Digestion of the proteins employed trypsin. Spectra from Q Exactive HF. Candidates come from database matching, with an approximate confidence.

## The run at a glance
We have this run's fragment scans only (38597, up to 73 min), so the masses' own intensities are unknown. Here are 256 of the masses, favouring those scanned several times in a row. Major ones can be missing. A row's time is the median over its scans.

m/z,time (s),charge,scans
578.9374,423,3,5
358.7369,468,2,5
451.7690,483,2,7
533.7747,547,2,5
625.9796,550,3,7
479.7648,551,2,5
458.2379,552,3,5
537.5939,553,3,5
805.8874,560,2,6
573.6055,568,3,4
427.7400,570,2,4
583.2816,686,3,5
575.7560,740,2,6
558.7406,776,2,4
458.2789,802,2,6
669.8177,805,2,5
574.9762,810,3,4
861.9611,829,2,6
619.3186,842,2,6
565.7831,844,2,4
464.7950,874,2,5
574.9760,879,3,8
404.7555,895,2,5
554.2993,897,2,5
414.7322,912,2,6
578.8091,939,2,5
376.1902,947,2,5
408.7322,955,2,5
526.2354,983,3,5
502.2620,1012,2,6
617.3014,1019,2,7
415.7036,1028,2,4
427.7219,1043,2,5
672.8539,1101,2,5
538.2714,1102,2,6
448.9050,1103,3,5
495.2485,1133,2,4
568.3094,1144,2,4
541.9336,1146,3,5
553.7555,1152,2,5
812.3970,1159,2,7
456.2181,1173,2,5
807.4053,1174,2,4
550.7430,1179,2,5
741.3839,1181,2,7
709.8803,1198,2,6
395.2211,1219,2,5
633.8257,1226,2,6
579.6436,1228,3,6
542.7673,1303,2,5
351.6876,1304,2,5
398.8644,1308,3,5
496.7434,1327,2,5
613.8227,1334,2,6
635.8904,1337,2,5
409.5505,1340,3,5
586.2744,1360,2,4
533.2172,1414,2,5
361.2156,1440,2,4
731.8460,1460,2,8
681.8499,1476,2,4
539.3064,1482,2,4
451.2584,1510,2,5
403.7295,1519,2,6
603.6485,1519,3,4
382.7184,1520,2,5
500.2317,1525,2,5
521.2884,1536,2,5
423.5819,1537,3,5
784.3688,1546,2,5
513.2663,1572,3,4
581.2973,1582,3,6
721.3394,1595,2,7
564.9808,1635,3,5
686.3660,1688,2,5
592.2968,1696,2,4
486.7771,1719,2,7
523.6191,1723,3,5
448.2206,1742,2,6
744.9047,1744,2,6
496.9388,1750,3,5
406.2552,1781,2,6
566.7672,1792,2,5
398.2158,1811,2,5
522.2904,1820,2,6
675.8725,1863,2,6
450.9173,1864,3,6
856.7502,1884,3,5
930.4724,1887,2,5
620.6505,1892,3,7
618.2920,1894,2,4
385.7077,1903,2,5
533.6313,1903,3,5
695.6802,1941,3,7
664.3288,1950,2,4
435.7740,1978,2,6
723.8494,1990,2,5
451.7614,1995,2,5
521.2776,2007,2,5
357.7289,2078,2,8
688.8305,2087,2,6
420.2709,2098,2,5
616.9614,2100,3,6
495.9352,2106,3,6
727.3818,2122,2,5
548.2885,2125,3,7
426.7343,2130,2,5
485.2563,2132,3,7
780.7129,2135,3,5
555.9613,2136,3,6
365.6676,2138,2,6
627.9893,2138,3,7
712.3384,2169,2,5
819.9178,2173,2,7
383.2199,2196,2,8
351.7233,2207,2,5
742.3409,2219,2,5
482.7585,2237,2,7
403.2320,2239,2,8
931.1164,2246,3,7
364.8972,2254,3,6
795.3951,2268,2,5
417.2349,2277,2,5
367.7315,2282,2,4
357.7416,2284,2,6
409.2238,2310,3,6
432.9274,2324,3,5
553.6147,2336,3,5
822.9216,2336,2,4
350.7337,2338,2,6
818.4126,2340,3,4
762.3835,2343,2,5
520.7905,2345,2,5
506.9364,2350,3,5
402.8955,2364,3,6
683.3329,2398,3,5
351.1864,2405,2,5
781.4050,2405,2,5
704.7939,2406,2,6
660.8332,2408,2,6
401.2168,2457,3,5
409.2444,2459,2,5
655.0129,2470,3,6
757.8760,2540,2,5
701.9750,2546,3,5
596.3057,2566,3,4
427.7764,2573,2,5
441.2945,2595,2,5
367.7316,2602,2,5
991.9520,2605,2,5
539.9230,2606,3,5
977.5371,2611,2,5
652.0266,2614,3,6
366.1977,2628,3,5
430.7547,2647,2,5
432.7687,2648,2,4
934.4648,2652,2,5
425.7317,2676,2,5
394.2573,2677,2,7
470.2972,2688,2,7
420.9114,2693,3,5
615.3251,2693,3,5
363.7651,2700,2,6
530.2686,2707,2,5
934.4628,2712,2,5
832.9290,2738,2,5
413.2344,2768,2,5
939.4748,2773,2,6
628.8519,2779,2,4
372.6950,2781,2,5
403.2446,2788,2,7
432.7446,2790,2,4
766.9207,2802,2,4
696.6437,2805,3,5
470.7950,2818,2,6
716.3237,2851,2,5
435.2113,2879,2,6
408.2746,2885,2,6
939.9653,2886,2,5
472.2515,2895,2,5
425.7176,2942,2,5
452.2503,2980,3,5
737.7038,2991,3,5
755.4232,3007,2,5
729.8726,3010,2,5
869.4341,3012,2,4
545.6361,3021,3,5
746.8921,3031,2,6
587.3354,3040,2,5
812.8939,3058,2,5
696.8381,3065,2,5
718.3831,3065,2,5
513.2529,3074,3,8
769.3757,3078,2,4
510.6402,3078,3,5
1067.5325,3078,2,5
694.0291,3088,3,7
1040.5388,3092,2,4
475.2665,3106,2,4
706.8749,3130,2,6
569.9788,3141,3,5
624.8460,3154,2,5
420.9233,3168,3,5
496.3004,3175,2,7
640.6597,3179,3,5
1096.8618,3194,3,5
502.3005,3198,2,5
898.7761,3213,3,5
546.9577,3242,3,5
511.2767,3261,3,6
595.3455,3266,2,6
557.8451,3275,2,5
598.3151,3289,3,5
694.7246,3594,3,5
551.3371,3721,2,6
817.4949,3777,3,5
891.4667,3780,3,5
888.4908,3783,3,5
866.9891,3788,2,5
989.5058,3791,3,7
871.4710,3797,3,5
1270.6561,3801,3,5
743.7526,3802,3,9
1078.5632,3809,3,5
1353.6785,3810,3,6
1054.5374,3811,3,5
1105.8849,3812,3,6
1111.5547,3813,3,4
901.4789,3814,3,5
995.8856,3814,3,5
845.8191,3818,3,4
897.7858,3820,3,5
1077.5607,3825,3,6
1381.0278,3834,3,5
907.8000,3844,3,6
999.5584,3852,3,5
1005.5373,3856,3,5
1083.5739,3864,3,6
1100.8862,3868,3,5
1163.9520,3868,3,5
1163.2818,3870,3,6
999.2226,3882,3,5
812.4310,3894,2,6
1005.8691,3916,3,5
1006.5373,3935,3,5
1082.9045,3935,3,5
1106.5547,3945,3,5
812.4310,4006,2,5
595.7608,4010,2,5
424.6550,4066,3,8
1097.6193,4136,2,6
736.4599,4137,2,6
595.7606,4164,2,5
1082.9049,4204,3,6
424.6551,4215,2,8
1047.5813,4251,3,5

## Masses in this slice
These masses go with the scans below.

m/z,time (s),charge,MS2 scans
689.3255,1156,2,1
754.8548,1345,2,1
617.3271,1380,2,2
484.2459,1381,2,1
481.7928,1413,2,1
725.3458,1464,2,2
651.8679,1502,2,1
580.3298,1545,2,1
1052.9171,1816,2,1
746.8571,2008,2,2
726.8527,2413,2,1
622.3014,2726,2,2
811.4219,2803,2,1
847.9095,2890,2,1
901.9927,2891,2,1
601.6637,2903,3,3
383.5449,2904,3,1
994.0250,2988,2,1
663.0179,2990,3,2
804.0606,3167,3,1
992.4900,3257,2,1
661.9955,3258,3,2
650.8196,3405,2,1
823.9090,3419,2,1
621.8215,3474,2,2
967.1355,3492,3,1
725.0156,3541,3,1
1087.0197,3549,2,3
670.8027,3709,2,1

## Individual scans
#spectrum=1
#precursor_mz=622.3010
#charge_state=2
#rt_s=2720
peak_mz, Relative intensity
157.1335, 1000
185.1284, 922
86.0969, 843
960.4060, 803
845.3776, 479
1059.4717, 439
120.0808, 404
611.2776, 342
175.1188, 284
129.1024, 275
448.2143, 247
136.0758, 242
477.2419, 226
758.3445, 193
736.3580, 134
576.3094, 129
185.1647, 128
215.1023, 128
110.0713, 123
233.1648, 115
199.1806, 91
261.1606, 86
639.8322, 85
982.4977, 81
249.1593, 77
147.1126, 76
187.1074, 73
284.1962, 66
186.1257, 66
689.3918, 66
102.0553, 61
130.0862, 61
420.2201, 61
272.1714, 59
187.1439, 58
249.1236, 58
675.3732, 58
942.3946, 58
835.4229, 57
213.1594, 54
First choice: ALVDSFYGTDR (confidence 99%)
Ion assignments:
86.0969 Imm-L/I
120.0808 Imm-F
136.0758 Imm-Y
157.1335 a2
175.1188 y1
185.1284 b2
185.1647 internal-LV-CO
187.1074 internal-VD-CO
213.1594 internal-LV
215.1023 internal-VD
284.1962 b3
448.2143 y4
611.2776 y5
758.3445 y6
845.3776 y7
942.3946 y8-H2O
960.4060 y8
1059.4717 y9

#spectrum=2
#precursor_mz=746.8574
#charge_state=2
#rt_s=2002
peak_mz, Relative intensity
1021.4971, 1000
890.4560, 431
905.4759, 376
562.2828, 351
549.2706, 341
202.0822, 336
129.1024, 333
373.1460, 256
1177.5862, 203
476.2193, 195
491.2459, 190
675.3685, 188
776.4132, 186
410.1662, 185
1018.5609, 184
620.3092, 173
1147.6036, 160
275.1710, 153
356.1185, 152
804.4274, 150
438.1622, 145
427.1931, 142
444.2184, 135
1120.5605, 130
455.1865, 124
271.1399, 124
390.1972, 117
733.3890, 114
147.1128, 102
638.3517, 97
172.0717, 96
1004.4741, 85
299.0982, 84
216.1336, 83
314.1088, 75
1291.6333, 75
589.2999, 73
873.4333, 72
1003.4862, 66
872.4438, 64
First choice: SNNGVMNTLATDGAK (confidence 99%)
Ion assignments:
129.1024 y1-H2O
147.1128 y1
172.0717 internal-NG
202.0822 b2
271.1399 internal-NGV
275.1710 y3
299.0982 b3-NH3
356.1185 b4-NH3
373.1460 b4
390.1972 y4
455.1865 b5-NH3
491.2459 y5
562.2828 y6
589.2999 y12²⁺
675.3685 y7
776.4132 y8
872.4438 y9-H2O
873.4333 y9-NH3
890.4560 y9
1003.4862 y10-H2O
1004.4741 y10-NH3
1021.4971 y10
1120.5605 y11
1177.5862 y12
1291.6333 y13
Probably co-isolated: MSKEITALAPSSMK, charge 2, m/z 747.39; its peaks: b4 476.2193, y5 549.2706, y6 620.3092, y7 733.3890, y8 804.4274, y9 905.4759, y10 1018.5609, y11 1147.6036

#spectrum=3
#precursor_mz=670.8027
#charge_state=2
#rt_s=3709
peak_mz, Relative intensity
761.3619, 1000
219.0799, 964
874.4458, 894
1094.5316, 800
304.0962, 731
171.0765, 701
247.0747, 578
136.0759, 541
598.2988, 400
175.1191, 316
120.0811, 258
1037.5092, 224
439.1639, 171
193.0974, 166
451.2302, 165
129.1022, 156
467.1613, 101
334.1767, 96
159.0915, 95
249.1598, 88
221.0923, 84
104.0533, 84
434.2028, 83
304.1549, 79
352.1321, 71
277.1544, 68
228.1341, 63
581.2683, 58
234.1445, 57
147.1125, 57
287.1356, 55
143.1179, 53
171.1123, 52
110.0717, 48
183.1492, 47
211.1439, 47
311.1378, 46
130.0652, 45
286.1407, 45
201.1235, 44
First choice: DMGYLYFFER (confidence 99%)
Ion assignments:
104.0533 Imm-M
120.0811 Imm-F
136.0759 Imm-Y
175.1191 y1
193.0974 internal-GY-CO
219.0799 a2
221.0923 internal-GY
247.0747 b2
249.1598 internal-YL-CO
277.1544 internal-YL
287.1356 y2-NH3
304.0962 b3
311.1378 internal-YF
334.1767 internal-GYL
352.1321 internal-MGY
434.2028 y3-NH3
439.1639 a4
451.2302 y3
467.1613 b4
581.2683 y4-NH3
598.2988 y4
761.3619 y5
874.4458 y6
1037.5092 y7
1094.5316 y8

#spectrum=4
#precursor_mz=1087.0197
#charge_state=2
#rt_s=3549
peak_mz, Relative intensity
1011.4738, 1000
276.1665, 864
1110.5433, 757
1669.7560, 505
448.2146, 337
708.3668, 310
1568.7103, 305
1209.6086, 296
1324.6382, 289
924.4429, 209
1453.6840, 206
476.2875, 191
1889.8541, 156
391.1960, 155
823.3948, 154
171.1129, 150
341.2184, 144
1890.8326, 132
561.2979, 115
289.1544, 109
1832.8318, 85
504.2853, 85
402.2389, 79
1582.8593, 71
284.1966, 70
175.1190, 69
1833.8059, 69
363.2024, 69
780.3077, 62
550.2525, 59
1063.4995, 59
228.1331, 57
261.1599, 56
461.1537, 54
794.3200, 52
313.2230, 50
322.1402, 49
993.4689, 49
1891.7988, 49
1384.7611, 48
First choice: GILGYTEDDVVSTDFIGD(me)SR (confidence 50%); or GILGYTEDDVVSTDFIGDSR(me) (confidence 25%)
Ion assignments (best match):
171.1129 b2
175.1190 y1
261.1599 internal-FI
284.1966 b3
313.2230 a4
322.1402 internal-GYT
341.2184 b4
391.1960 y3
448.2146 y4
461.1537 internal-TEDD
476.2875 a5
504.2853 b5
561.2979 y5
708.3668 y6
823.3948 y7
924.4429 y8
993.4689 y9-H2O
1011.4738 y9
1063.4995 b10
1110.5433 y10
1209.6086 y11
1324.6382 y12
1568.7103 y14
1669.7560 y15
1832.8318 y16
1889.8541 y17

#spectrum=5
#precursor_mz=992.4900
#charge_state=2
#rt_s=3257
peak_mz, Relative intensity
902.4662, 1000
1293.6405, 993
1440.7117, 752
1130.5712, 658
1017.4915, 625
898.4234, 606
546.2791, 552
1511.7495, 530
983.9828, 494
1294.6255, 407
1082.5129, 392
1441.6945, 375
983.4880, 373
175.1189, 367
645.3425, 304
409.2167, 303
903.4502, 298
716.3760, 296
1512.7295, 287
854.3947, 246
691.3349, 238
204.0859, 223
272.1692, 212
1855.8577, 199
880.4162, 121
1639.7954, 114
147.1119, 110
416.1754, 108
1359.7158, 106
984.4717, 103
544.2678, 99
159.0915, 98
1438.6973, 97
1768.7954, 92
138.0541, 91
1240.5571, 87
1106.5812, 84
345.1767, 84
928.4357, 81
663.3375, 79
First choice: KSEEAFYLNWAVHSFR (confidence 99%)
Ion assignments:
159.0915 Imm-W
175.1189 y1
345.1767 b3
409.2167 y3
546.2791 y4
645.3425 y5
716.3760 y6
902.4662 y7
928.4357 y15²⁺
983.4880 parent-H2O²⁺
983.9828 parent-NH3²⁺
1082.5129 b9
1438.6973 b12
1639.7954 y13
1855.8577 y15

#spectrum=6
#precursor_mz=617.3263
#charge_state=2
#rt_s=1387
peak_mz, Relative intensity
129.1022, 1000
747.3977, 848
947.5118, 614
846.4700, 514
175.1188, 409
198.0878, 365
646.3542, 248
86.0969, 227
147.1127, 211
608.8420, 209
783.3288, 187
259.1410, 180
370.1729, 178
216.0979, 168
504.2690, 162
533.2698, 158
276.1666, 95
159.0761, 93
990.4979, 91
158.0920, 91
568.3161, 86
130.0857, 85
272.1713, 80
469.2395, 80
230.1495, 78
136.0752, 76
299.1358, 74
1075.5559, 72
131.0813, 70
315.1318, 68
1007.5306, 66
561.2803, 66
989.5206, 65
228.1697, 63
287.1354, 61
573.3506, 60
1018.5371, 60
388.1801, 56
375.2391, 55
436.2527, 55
First choice: ASGASITIQETR (confidence 99%)
Ion assignments:
86.0969 Imm-L/I
131.0813 a2
158.0920 y1-NH3
159.0761 b2
175.1188 y1
198.0878 b3-H2O
216.0979 b3
259.1410 y2-NH3
276.1666 y2
287.1354 b4
388.1801 y3-NH3
469.2395 b6-H2O
533.2698 y4
646.3542 y5
747.3977 y6
947.5118 y8
1018.5371 y9
1075.5559 y10

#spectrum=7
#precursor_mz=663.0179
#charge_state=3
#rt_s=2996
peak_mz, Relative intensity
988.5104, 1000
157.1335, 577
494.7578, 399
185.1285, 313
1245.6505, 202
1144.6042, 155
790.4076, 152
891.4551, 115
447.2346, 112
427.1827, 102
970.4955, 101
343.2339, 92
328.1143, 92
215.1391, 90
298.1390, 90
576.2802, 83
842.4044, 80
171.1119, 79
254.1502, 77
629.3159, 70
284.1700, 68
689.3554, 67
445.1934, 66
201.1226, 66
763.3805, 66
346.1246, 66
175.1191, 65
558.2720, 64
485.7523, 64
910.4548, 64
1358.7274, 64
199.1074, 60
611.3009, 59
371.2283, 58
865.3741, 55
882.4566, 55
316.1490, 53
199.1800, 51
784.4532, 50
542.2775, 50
First choice: unassigned

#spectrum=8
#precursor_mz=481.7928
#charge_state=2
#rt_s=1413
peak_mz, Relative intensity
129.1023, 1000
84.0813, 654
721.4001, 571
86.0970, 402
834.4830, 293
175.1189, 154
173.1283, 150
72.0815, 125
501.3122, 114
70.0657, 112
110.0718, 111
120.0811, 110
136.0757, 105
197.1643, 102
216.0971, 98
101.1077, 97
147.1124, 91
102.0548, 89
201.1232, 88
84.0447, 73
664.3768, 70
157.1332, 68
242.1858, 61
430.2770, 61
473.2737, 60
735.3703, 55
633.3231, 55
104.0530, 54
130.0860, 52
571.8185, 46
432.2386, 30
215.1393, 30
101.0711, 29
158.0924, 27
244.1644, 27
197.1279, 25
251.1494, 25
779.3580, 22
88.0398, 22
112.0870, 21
First choice: KLGYAAALR (confidence 98%)
Ion assignments:
84.0813 Imm-K-NH3
86.0970 Imm-L/I
101.1077 a1
112.0870 Imm-R-NH3
136.0757 Imm-Y
158.0924 y1-NH3
175.1189 y1
242.1858 b2
430.2770 y4
501.3122 y5
664.3768 y6
721.4001 y7
834.4830 y8

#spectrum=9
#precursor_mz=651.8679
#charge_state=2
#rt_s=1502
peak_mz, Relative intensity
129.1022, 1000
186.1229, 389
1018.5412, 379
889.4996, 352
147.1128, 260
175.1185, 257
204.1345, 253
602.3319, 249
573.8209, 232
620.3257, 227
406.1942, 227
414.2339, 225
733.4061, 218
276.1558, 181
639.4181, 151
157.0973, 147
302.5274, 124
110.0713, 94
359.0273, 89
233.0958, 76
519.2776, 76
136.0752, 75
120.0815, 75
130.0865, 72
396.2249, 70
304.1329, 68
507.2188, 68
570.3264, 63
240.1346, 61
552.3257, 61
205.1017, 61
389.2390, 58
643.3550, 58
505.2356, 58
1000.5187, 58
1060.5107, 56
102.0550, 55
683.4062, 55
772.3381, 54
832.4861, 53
First choice: VGKEGVITISDGK (confidence 99%)
Ion assignments:
102.0550 Imm-E
129.1022 a2
130.0865 y1-NH3
147.1128 y1
157.0973 b2
186.1229 y2-H2O
204.1345 y2
396.2249 b4-H2O
406.1942 y4
414.2339 b4
519.2776 y5
570.3264 b6
573.8209 y11²⁺
602.3319 y12²⁺
620.3257 y6
643.3550 parent-NH3²⁺
683.4062 b7
733.4061 y7
832.4861 y8
889.4996 y9
1018.5412 y10

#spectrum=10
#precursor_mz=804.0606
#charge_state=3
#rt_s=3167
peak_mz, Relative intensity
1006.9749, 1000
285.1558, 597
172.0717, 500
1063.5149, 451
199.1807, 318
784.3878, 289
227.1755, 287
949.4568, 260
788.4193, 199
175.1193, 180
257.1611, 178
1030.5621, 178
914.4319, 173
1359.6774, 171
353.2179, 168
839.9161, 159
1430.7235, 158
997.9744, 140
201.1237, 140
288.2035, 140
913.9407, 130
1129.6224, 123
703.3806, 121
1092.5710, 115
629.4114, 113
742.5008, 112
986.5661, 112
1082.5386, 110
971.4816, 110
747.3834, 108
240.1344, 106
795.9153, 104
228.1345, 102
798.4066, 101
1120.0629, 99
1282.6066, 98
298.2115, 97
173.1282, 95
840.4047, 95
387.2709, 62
First choice: GNIIDAMQHADEEEDINKVLR (confidence 99%)
Ion assignments:
172.0717 b2
175.1193 y1
199.1807 internal-II-CO
227.1755 internal-II
228.1345 internal-NI
257.1611 a3
285.1558 b3
288.2035 y2
387.2709 y3
629.4114 y5
742.5008 y6
784.3878 y13²⁺
839.9161 y14-NH3²⁺
913.9407 y15²⁺
949.4568 y16²⁺
986.5661 y8
997.9744 y17-H2O²⁺
1006.9749 y17²⁺
1063.5149 y18²⁺
1120.0629 y19²⁺
1359.6774 y11
1430.7235 y12

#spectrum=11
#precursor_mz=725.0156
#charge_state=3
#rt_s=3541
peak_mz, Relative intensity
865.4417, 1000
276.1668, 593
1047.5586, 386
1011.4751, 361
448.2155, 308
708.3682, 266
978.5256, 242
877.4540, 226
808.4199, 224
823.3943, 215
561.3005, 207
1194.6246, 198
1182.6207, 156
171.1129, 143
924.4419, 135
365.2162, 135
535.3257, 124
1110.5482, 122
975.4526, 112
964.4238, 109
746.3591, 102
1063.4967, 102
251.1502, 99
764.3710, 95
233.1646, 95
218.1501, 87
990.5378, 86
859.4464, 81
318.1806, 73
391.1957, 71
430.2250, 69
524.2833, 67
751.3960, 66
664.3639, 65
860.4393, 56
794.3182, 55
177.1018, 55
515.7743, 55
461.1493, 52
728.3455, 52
First choice: GILGYTEDDVVSTDFIGDSR(me) (confidence 75%); or GILGYTEDDVVSTDFIGD(me)SR (confidence 15%)
Ion assignments (best match):
171.1129 b2
276.1668 y2
318.1806 internal-FIG
391.1957 y3
448.2155 y4
461.1493 internal-TEDD
561.3005 y5
708.3682 y6
823.3943 y7
924.4419 y8
964.4238 b9
1011.4751 y9
1063.4967 b10
1110.5482 y10

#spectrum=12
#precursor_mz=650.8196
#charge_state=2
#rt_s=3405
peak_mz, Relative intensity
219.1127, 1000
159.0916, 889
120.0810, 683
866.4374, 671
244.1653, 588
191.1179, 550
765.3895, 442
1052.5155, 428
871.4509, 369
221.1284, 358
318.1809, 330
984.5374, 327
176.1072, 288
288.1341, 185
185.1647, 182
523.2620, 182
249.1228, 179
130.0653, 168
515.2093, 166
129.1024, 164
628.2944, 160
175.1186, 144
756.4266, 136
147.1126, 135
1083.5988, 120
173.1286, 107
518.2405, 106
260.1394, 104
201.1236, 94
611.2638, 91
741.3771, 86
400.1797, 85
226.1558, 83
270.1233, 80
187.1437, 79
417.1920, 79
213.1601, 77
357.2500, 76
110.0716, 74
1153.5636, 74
First choice: FTWTIENFSR (confidence 99%)
Ion assignments:
120.0810 Imm-F
159.0916 Imm-W
175.1186 y1
221.1284 a2
249.1228 b2
260.1394 internal-TW-CO
270.1233 internal-TW-H2O
288.1341 internal-TW
417.1920 b3-H2O
518.2405 b4-H2O
523.2620 y4
765.3895 y6
866.4374 y7
1052.5155 y8
1153.5636 y9

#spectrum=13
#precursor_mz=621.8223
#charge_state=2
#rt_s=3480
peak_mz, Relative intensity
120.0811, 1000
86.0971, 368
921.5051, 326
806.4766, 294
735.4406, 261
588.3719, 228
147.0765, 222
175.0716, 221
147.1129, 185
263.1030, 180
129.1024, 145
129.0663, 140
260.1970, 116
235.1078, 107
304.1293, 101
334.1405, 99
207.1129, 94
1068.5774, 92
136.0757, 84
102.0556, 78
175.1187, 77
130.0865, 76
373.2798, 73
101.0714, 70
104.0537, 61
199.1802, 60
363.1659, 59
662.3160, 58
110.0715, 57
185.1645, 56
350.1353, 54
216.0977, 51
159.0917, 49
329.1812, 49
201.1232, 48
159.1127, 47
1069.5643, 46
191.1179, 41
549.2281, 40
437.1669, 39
First choice: SSFDAFSQILK (confidence 99%)
Ion assignments:
86.0971 Imm-L/I
101.0714 Imm-Q
120.0811 Imm-F
129.1024 y1-H2O
130.0865 y1-NH3
147.0765 a2
147.1129 y1
175.0716 b2
207.1129 internal-SF-CO
216.0977 internal-SQ
235.1078 internal-SF
260.1970 y2
263.1030 internal-FD
304.1293 b3-H2O
329.1812 internal-SQI
334.1405 internal-FDA
350.1353 internal-SFD
363.1659 internal-FSQ
373.2798 y3
437.1669 b4
588.3719 y5
735.4406 y6
806.4766 y7
921.5051 y8
1068.5774 y9

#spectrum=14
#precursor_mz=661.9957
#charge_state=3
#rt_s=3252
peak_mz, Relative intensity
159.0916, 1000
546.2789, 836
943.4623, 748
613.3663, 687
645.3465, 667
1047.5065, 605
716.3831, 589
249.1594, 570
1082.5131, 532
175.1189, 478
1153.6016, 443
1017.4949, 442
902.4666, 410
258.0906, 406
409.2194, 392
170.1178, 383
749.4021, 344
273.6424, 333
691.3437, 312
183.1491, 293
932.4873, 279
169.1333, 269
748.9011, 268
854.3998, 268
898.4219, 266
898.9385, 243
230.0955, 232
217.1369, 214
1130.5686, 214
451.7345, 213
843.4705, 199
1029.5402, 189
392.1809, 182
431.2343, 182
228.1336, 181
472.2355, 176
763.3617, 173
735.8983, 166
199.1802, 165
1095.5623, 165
The same neutral mass as scan 5, at another charge and at about the same time. Recurring here: that scan's b9, y1, y3, y4, y5, y6 and y7.
First choice: KSEEAFYLNWAVHSFR (confidence 90%)
Ion assignments:
159.0916 Imm-W
175.1189 y1
273.6424 y4²⁺
409.2194 y3
451.7345 y7²⁺
546.2789 y4
645.3465 y5
716.3831 y6
902.4666 y7
1082.5131 b9

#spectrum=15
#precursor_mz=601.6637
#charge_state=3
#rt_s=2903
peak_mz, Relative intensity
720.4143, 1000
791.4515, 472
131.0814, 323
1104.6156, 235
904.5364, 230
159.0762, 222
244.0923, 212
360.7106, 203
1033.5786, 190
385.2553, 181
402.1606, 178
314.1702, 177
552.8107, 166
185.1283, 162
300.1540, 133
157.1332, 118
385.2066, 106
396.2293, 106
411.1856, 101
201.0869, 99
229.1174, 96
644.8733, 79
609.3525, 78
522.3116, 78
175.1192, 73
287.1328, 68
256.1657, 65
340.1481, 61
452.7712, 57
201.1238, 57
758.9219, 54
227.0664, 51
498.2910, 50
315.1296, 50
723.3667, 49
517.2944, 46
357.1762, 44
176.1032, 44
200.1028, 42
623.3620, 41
First choice: SAQDIALAELAPTHPIR (confidence 99%)
Ion assignments:
131.0814 a2
157.1332 internal-IA-CO
159.0762 b2
175.1192 y1
185.1283 internal-IA
200.1028 internal-AQ
201.0869 internal-AE
201.1238 internal-DI-CO
229.1174 internal-DI
244.0923 internal-QD
256.1657 internal-ALA
287.1328 b3
300.1540 internal-DIA
314.1702 internal-LAE
315.1296 internal-AQD
357.1762 internal-QDI
360.7106 y6²⁺
385.2066 internal-ALAE
385.2553 y3
396.2293 y7²⁺
402.1606 b4
452.7712 y8²⁺
517.2944 y9²⁺
522.3116 y4
552.8107 y10²⁺
609.3525 y11²⁺
623.3620 y5
644.8733 y12²⁺
720.4143 y6
758.9219 y14²⁺
791.4515 y7
904.5364 y8
1033.5786 y9
1104.6156 y10

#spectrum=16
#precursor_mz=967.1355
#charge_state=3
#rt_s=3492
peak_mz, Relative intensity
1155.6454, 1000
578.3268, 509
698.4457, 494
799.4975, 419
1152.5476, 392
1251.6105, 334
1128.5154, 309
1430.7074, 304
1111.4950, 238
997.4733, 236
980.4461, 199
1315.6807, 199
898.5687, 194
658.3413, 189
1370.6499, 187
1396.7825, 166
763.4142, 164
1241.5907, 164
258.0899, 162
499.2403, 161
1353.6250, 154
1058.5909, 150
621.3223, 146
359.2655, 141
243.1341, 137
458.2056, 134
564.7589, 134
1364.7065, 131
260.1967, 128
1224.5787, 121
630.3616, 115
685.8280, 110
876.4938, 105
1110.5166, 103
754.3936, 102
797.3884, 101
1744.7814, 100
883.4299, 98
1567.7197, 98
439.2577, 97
First choice: QHFVLEENMLEVDC(cam)PC(cam)VTPEIVLK (confidence 99%)
Ion assignments:
243.1341 internal-LE
258.0899 internal-C(cam)P
260.1967 y2
359.2655 y3
439.2577 internal-PEIV
458.2056 internal-PC(cam)VT
499.2403 b8²⁺
564.7589 b9²⁺
578.3268 y10²⁺
658.3413 y11²⁺
685.8280 b11²⁺
698.4457 y6
754.3936 b6
799.4975 y7
883.4299 b7
898.5687 y8
980.4461 b8-NH3
997.4733 b8
1058.5909 y9
1110.5166 b9-H2O
1111.4950 b9-NH3
1128.5154 b9
1155.6454 y10
1224.5787 b10-NH3
1241.5907 b10
1315.6807 y11
1353.6250 b11-NH3
1370.6499 b11
1430.7074 y12
1567.7197 b13-NH3
1744.7814 b14

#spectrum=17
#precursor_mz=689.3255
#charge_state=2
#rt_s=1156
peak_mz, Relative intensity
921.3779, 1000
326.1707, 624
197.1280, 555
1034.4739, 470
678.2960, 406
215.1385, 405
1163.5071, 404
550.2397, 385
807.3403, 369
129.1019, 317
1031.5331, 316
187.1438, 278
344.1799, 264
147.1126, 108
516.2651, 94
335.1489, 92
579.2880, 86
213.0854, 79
First choice: LTEINEQSQC(cam)R (confidence 99%)
Ion assignments:
187.1438 a2
197.1280 b2-H2O
215.1385 b2
326.1707 b3-H2O
335.1489 y2
344.1799 b3
550.2397 y4
678.2960 y5
807.3403 y6
921.3779 y7
1034.4739 y8
1163.5071 y9

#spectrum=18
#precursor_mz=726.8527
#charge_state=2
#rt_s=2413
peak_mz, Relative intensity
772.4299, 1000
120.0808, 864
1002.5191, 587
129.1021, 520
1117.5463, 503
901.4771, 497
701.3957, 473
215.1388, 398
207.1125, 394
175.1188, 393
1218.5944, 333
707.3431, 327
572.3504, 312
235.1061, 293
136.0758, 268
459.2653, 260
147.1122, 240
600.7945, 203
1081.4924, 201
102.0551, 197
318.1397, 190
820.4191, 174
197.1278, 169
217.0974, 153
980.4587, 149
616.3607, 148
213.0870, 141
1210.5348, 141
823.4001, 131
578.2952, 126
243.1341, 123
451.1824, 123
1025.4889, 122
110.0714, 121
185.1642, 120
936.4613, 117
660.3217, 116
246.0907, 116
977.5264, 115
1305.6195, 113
First choice: FSTDTEAELNAVR (confidence 99%)
Ion assignments:
102.0551 Imm-E
120.0808 Imm-F
175.1188 y1
207.1125 a2
215.1388 internal-EL-CO
217.0974 b2-H2O
235.1061 b2
243.1341 internal-EL
451.1824 b4
459.2653 y4
572.3504 y5
600.7945 y11-H2O²⁺
701.3957 y6
772.4299 y7
901.4771 y8
1002.5191 y9
1117.5463 y10
1218.5944 y11
1305.6195 y12

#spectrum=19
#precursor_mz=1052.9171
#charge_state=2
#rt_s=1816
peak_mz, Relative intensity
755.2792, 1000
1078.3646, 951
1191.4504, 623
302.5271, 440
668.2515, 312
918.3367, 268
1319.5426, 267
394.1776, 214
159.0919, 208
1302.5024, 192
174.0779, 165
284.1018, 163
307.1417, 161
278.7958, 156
First choice: WNNDQQQLC(cam)YSC(cam)NSC(cam)K (confidence 99%)
Ion assignments:
159.0919 Imm-W
284.1018 b2-NH3
307.1417 y2
394.1776 y3
668.2515 y5
755.2792 y6
918.3367 y7
1078.3646 y8
1191.4504 y9
1302.5024 y10-NH3
1319.5426 y10

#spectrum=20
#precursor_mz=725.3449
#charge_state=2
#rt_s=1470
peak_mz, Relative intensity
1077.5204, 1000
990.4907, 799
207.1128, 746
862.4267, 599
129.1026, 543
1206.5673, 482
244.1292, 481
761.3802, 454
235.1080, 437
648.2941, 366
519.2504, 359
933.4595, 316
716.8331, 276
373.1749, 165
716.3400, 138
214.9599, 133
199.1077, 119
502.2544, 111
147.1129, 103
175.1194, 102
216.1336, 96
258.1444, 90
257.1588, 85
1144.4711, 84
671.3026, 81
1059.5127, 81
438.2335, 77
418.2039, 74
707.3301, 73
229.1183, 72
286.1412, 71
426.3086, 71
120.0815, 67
First choice: SGIDSGATLETGGER (confidence 99%)
Ion assignments:
175.1194 y1
229.1183 internal-ID
258.1444 b3
286.1412 internal-GID
373.1749 b4
418.2039 y4
519.2504 y5
648.2941 y6
671.3026 b8-H2O
716.3400 parent-H2O²⁺
716.8331 parent-NH3²⁺
761.3802 y7
862.4267 y8
933.4595 y9
990.4907 y10
1059.5127 y11-H2O
1077.5204 y11

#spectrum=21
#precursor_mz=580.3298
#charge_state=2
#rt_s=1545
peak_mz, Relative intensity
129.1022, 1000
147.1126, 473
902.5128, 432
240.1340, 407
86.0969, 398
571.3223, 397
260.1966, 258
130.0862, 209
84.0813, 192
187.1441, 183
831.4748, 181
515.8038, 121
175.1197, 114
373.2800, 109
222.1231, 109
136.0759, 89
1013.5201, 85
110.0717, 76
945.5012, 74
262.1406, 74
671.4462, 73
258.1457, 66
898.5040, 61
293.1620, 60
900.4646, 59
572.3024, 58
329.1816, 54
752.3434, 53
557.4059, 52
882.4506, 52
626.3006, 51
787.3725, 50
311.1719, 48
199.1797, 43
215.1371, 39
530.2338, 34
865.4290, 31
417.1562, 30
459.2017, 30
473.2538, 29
First choice: EKAC(cam)NALLLK (confidence 99%)
Ion assignments:
84.0813 Imm-K-NH3
86.0969 Imm-L/I
129.1022 y1-H2O
130.0862 y1-NH3
147.1126 y1
240.1340 b2-H2O
258.1457 b2
260.1966 y2
311.1719 b3-H2O
329.1816 b3
373.2800 y3
417.1562 internal-AC(cam)NA
459.2017 internal-C(cam)NAL
515.8038 y9²⁺
557.4059 y5
571.3223 parent-H2O²⁺
671.4462 y6
787.3725 b7
831.4748 y7
882.4506 b8-H2O
900.4646 b8
902.5128 y8

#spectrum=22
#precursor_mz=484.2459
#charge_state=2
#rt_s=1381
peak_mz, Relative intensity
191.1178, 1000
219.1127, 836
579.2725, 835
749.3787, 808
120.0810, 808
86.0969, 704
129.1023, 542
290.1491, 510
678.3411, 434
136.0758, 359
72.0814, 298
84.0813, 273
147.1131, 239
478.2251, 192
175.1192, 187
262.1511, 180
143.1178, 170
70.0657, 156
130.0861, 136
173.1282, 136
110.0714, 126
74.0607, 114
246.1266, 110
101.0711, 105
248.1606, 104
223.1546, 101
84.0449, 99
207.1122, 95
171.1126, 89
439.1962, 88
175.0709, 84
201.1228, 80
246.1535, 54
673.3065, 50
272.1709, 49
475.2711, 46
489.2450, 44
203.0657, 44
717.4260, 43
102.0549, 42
First choice: AFAVTSESR (confidence 99%)
Ion assignments:
72.0814 Imm-V
74.0607 Imm-T
84.0449 Imm-E-H2O
102.0549 Imm-E
120.0810 Imm-F
143.1178 internal-AV-CO
171.1126 internal-AV
173.1282 internal-VT-CO
175.1192 y1
191.1178 a2
201.1228 internal-VT
219.1127 b2
262.1511 y2
290.1491 b3
478.2251 y4
579.2725 y5
678.3411 y6
749.3787 y7

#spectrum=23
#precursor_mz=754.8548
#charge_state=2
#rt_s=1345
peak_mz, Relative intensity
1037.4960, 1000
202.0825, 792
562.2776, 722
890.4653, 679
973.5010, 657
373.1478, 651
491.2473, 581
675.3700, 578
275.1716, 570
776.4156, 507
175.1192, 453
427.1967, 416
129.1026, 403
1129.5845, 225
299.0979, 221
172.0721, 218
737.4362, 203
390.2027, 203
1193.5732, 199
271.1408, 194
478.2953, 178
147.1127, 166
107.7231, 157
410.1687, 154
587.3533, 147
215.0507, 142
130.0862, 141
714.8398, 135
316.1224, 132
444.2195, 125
Compared with scan 2, the neutral mass is about 15.99 Da heavier. Shared peaks include that scan's y1, y3, y4, y5, y6, y7, y8 and y9. Moved by the same mass: scan 2's y10 to 1037.4960, y12 to 1193.5732.
First choice: SNNGVM(ox)NTLATDGAK (confidence 99%)
Ion assignments:
129.1026 y1-H2O
130.0862 y1-NH3
147.1127 y1
172.0721 internal-NG
202.0825 b2
271.1408 internal-NGV
275.1716 y3
299.0979 b3-NH3
316.1224 b3
373.1478 b4
390.2027 y4
491.2473 y5
562.2776 y6
675.3700 y7
776.4156 y8
890.4653 y9
973.5010 y10-CH4SO
1037.4960 y10
1129.5845 y12-CH4SO
1193.5732 y12

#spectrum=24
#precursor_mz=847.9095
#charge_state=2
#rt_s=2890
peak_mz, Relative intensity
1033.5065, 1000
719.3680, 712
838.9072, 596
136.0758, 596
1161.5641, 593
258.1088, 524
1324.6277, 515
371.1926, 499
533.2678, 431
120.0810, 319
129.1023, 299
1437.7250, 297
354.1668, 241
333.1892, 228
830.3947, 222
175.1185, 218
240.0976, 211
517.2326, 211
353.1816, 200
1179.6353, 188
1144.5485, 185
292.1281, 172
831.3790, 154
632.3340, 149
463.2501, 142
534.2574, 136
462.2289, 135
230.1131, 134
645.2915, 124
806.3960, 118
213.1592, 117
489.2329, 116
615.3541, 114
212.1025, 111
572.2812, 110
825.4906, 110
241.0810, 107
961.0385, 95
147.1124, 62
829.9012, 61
First choice: QELYQWQSVAESAR (confidence 99%)
Ion assignments:
136.0758 Imm-Y
175.1185 y1
230.1131 a2
240.0976 b2-H2O
241.0810 b2-NH3
258.1088 b2
292.1281 internal-YQ
333.1892 y3
353.1816 b3-H2O
354.1668 b3-NH3
371.1926 b3
462.2289 y4
517.2326 b4-NH3
533.2678 y5
534.2574 b4
572.2812 y10-H2O²⁺
632.3340 y6
645.2915 b5-NH3
719.3680 y7
838.9072 parent-H2O²⁺
1033.5065 y9
1144.5485 b9-H2O
1161.5641 y10
1324.6277 y11
1437.7250 y12

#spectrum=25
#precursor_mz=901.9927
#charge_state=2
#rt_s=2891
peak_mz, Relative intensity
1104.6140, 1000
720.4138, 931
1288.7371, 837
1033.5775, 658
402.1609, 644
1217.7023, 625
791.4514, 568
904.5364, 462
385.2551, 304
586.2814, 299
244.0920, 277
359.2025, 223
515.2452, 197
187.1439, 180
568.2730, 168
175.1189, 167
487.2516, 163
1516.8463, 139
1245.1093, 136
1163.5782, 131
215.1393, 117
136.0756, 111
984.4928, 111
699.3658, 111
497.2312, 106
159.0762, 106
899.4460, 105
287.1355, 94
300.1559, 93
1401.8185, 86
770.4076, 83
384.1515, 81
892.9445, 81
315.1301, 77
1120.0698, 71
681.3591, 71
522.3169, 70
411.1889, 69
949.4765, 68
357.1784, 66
Same neutral mass as scan 15, at another charge and at about the same time. The peaks in common include that scan's y1, y3, y4, y6, y7, y8, y9 and y10.
First choice: SAQDIALAELAPTHPIR (confidence 99%)
Ion assignments:
159.0762 b2
175.1189 y1
244.0920 internal-QD
287.1355 b3
300.1559 internal-DIA
315.1301 internal-AQD
357.1784 internal-QDI
384.1515 b4-H2O
385.2551 y3
402.1609 b4
487.2516 a5
497.2312 b5-H2O
515.2452 b5
522.3169 y4
568.2730 b6-H2O
586.2814 b6
681.3591 b7-H2O
699.3658 b7
720.4138 y6
770.4076 b8
791.4514 y7
899.4460 b9
904.5364 y8
1033.5775 y9
1104.6140 y10
1217.7023 y11
1288.7371 y12
1401.8185 y13
1516.8463 y14

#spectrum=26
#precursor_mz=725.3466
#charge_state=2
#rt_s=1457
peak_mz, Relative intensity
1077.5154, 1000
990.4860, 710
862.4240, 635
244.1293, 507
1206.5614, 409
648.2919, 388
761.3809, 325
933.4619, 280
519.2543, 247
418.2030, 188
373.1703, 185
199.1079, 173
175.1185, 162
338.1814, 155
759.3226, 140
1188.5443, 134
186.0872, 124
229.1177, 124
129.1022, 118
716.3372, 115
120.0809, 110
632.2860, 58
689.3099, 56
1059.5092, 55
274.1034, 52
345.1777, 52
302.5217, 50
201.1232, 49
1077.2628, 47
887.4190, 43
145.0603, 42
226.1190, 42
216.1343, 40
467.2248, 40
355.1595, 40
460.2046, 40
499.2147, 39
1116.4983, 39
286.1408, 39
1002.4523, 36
Same precursor as scan 20 and at about the same time. Shared peaks include that scan's y4, y5, y6, y7, y8, y9, y10 and y11.
First choice: SGIDSGATLETGGER (confidence 99%)
Ion assignments:
145.0603 b2
175.1185 y1
201.1232 internal-ID-CO
229.1177 internal-ID
286.1408 internal-GID
345.1777 a4
355.1595 b4-H2O
373.1703 b4
418.2030 y4
460.2046 b5
499.2147 b6-H2O
519.2543 y5
648.2919 y6
689.3099 b8
716.3372 parent-H2O²⁺
761.3809 y7
862.4240 y8
933.4619 y9
990.4860 y10
1059.5092 y11-H2O
1077.5154 y11

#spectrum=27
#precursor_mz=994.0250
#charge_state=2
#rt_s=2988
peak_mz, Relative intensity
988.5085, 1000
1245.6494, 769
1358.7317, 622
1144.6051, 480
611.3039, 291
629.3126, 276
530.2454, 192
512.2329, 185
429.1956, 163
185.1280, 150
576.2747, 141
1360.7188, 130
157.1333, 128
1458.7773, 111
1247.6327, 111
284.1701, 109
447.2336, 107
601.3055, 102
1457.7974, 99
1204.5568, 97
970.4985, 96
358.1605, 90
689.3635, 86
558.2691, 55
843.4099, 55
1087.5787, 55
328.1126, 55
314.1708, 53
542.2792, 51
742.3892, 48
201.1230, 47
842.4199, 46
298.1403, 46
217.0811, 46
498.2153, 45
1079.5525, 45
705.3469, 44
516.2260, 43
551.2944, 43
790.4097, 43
First choice: no peptide assigned

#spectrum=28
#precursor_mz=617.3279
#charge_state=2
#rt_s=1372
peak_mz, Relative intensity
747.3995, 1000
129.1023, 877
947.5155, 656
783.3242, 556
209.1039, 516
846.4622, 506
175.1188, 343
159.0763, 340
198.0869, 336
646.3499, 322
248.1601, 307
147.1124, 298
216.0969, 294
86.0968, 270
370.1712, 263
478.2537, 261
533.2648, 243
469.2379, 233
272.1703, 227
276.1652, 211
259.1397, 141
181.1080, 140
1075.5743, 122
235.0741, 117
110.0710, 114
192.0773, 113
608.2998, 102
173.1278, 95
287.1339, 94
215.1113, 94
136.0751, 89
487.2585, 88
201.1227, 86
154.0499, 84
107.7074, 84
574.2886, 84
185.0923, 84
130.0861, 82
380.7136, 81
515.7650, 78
Same precursor as scan 6 and at about the same time. Recurring here: scan 6's b4, y1, y2, y4, y5, y6, y8 and y10.
First choice: ASGASITIQETR (confidence 99%)
Ion assignments:
86.0968 Imm-L/I
159.0763 b2
173.1278 internal-SI-CO
175.1188 y1
198.0869 b3-H2O
201.1227 internal-SI
216.0969 b3
259.1397 y2-NH3
276.1652 y2
287.1339 b4
469.2379 b6-H2O
487.2585 b6
533.2648 y4
646.3499 y5
747.3995 y6
947.5155 y8
1075.5743 y10

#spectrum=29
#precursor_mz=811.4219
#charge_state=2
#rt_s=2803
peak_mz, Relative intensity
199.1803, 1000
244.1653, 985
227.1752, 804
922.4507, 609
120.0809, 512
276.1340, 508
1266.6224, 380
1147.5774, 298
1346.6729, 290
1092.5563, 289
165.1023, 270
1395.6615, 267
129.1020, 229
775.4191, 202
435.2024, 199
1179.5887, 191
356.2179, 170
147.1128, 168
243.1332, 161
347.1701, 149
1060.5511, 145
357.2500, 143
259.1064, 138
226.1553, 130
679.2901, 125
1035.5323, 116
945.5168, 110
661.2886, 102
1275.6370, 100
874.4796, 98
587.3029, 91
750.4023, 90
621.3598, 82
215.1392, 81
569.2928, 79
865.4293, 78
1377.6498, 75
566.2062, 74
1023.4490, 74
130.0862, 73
First choice: unknown

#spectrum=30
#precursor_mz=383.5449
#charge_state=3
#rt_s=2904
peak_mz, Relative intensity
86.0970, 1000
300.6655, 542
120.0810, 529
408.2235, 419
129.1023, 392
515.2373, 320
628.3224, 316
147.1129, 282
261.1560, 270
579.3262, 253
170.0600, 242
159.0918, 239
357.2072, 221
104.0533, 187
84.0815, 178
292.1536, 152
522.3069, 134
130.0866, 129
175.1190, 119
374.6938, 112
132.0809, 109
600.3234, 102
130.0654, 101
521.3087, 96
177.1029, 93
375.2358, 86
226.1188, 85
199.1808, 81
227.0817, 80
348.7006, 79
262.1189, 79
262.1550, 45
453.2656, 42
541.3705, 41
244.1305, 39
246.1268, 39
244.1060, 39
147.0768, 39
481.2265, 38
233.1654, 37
First choice: GWRDLIFNK (confidence 99%)
Ion assignments:
84.0815 Imm-K-NH3
86.0970 Imm-L/I
120.0810 Imm-F
129.1023 y1-H2O
130.0866 y1-NH3
147.1129 y1
159.0918 Imm-W
244.1060 b2
244.1305 y2-NH3
261.1560 y2
262.1189 internal-FN
408.2235 y3
453.2656 y7²⁺
515.2373 b4
521.3087 y4
600.3234 a5
628.3224 b5

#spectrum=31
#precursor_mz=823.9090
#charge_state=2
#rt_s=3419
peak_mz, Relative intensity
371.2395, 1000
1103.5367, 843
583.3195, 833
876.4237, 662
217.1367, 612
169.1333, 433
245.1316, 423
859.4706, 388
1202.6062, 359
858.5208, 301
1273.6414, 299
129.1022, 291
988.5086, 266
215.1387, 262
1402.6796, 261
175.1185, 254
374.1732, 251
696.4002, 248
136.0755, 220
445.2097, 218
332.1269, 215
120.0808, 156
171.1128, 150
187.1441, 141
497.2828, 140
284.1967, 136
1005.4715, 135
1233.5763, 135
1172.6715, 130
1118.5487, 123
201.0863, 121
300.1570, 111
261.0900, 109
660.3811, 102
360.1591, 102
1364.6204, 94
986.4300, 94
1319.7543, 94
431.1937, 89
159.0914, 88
First choice: LMEAVDEYIPDPVR (confidence 99%)
Ion assignments:
136.0755 Imm-Y
175.1185 y1
201.0863 internal-EA
217.1367 a2
245.1316 b2
261.0900 internal-ME
300.1570 internal-EAV
332.1269 internal-MEA
371.2395 y3
374.1732 b3
431.1937 internal-MEAV
445.2097 b4
583.3195 y5
696.4002 y6
859.4706 y7
988.5086 y8
1103.5367 y9
1202.6062 y10
1273.6414 y11
1402.6796 y12
Probably co-isolated: AVLMDLEPGTMDSLR, charge 2, m/z 824.41; its peaks: b2 171.1128, b3 284.1967, y8 876.4237, y9 1005.4715, y10 1118.5487, y11 1233.5763, y12 1364.6204

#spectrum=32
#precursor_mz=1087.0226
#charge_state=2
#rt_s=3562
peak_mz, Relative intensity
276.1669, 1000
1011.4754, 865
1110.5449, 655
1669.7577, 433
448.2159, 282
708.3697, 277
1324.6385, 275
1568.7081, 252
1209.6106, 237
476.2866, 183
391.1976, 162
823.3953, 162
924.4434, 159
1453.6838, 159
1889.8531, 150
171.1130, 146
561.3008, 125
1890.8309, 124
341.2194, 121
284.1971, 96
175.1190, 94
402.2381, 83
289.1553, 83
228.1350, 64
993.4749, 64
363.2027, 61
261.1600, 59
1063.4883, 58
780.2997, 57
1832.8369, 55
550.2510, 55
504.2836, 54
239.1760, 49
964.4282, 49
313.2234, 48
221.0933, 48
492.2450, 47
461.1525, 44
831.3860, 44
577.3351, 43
First choice: GILGYTEDDVVSTDFIGD(me)SR (confidence 50%); or GILGYTEDDVVSTDFIGDSR(me) (confidence 25%)
Ion assignments (best match):
171.1130 b2
175.1190 y1
221.0933 internal-GY
261.1600 internal-FI
284.1971 b3
313.2234 a4
341.2194 b4
391.1976 y3
448.2159 y4
461.1525 internal-TEDD
476.2866 a5
504.2836 b5
561.3008 y5
708.3697 y6
823.3953 y7
831.3860 b8-H2O
924.4434 y8
964.4282 b9
1011.4754 y9
1063.4883 b10
1110.5449 y10
1209.6106 y11
1324.6385 y12
1568.7081 y14
1669.7577 y15
1832.8369 y16
1889.8531 y17

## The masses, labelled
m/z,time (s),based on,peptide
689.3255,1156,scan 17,LTEINEQSQC(cam)R
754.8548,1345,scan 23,SNNGVM(ox)NTLATDGAK
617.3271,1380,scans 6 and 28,ASGASITIQETR
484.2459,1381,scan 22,AFAVTSESR
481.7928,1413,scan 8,KLGYAAALR
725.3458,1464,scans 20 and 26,SGIDSGATLETGGER
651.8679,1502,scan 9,VGKEGVITISDGK
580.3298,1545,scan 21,EKAC(cam)NALLLK
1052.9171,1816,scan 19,WNNDQQQLC(cam)YSC(cam)NSC(cam)K
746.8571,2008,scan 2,SNNGVMNTLATDGAK
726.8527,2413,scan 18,FSTDTEAELNAVR
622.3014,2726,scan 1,ALVDSFYGTDR
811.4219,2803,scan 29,no label
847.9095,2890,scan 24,QELYQWQSVAESAR
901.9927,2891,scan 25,SAQDIALAELAPTHPIR
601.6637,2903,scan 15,SAQDIALAELAPTHPIR
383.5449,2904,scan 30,GWRDLIFNK
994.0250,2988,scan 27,no label
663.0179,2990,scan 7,no label
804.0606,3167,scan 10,GNIIDAMQHADEEEDINKVLR
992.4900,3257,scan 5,KSEEAFYLNWAVHSFR
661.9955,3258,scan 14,KSEEAFYLNWAVHSFR
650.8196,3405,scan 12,FTWTIENFSR
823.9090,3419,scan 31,LMEAVDEYIPDPVR
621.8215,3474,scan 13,SSFDAFSQILK
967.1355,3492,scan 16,QHFVLEENMLEVDC(cam)PC(cam)VTPEIVLK
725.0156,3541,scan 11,GILGYTEDDVVSTDFIGDSR(me) (site uncertain)
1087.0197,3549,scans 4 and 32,GILGYTEDDVVSTDFIGD(me)SR (uncertain)
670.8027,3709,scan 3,DMGYLYFFER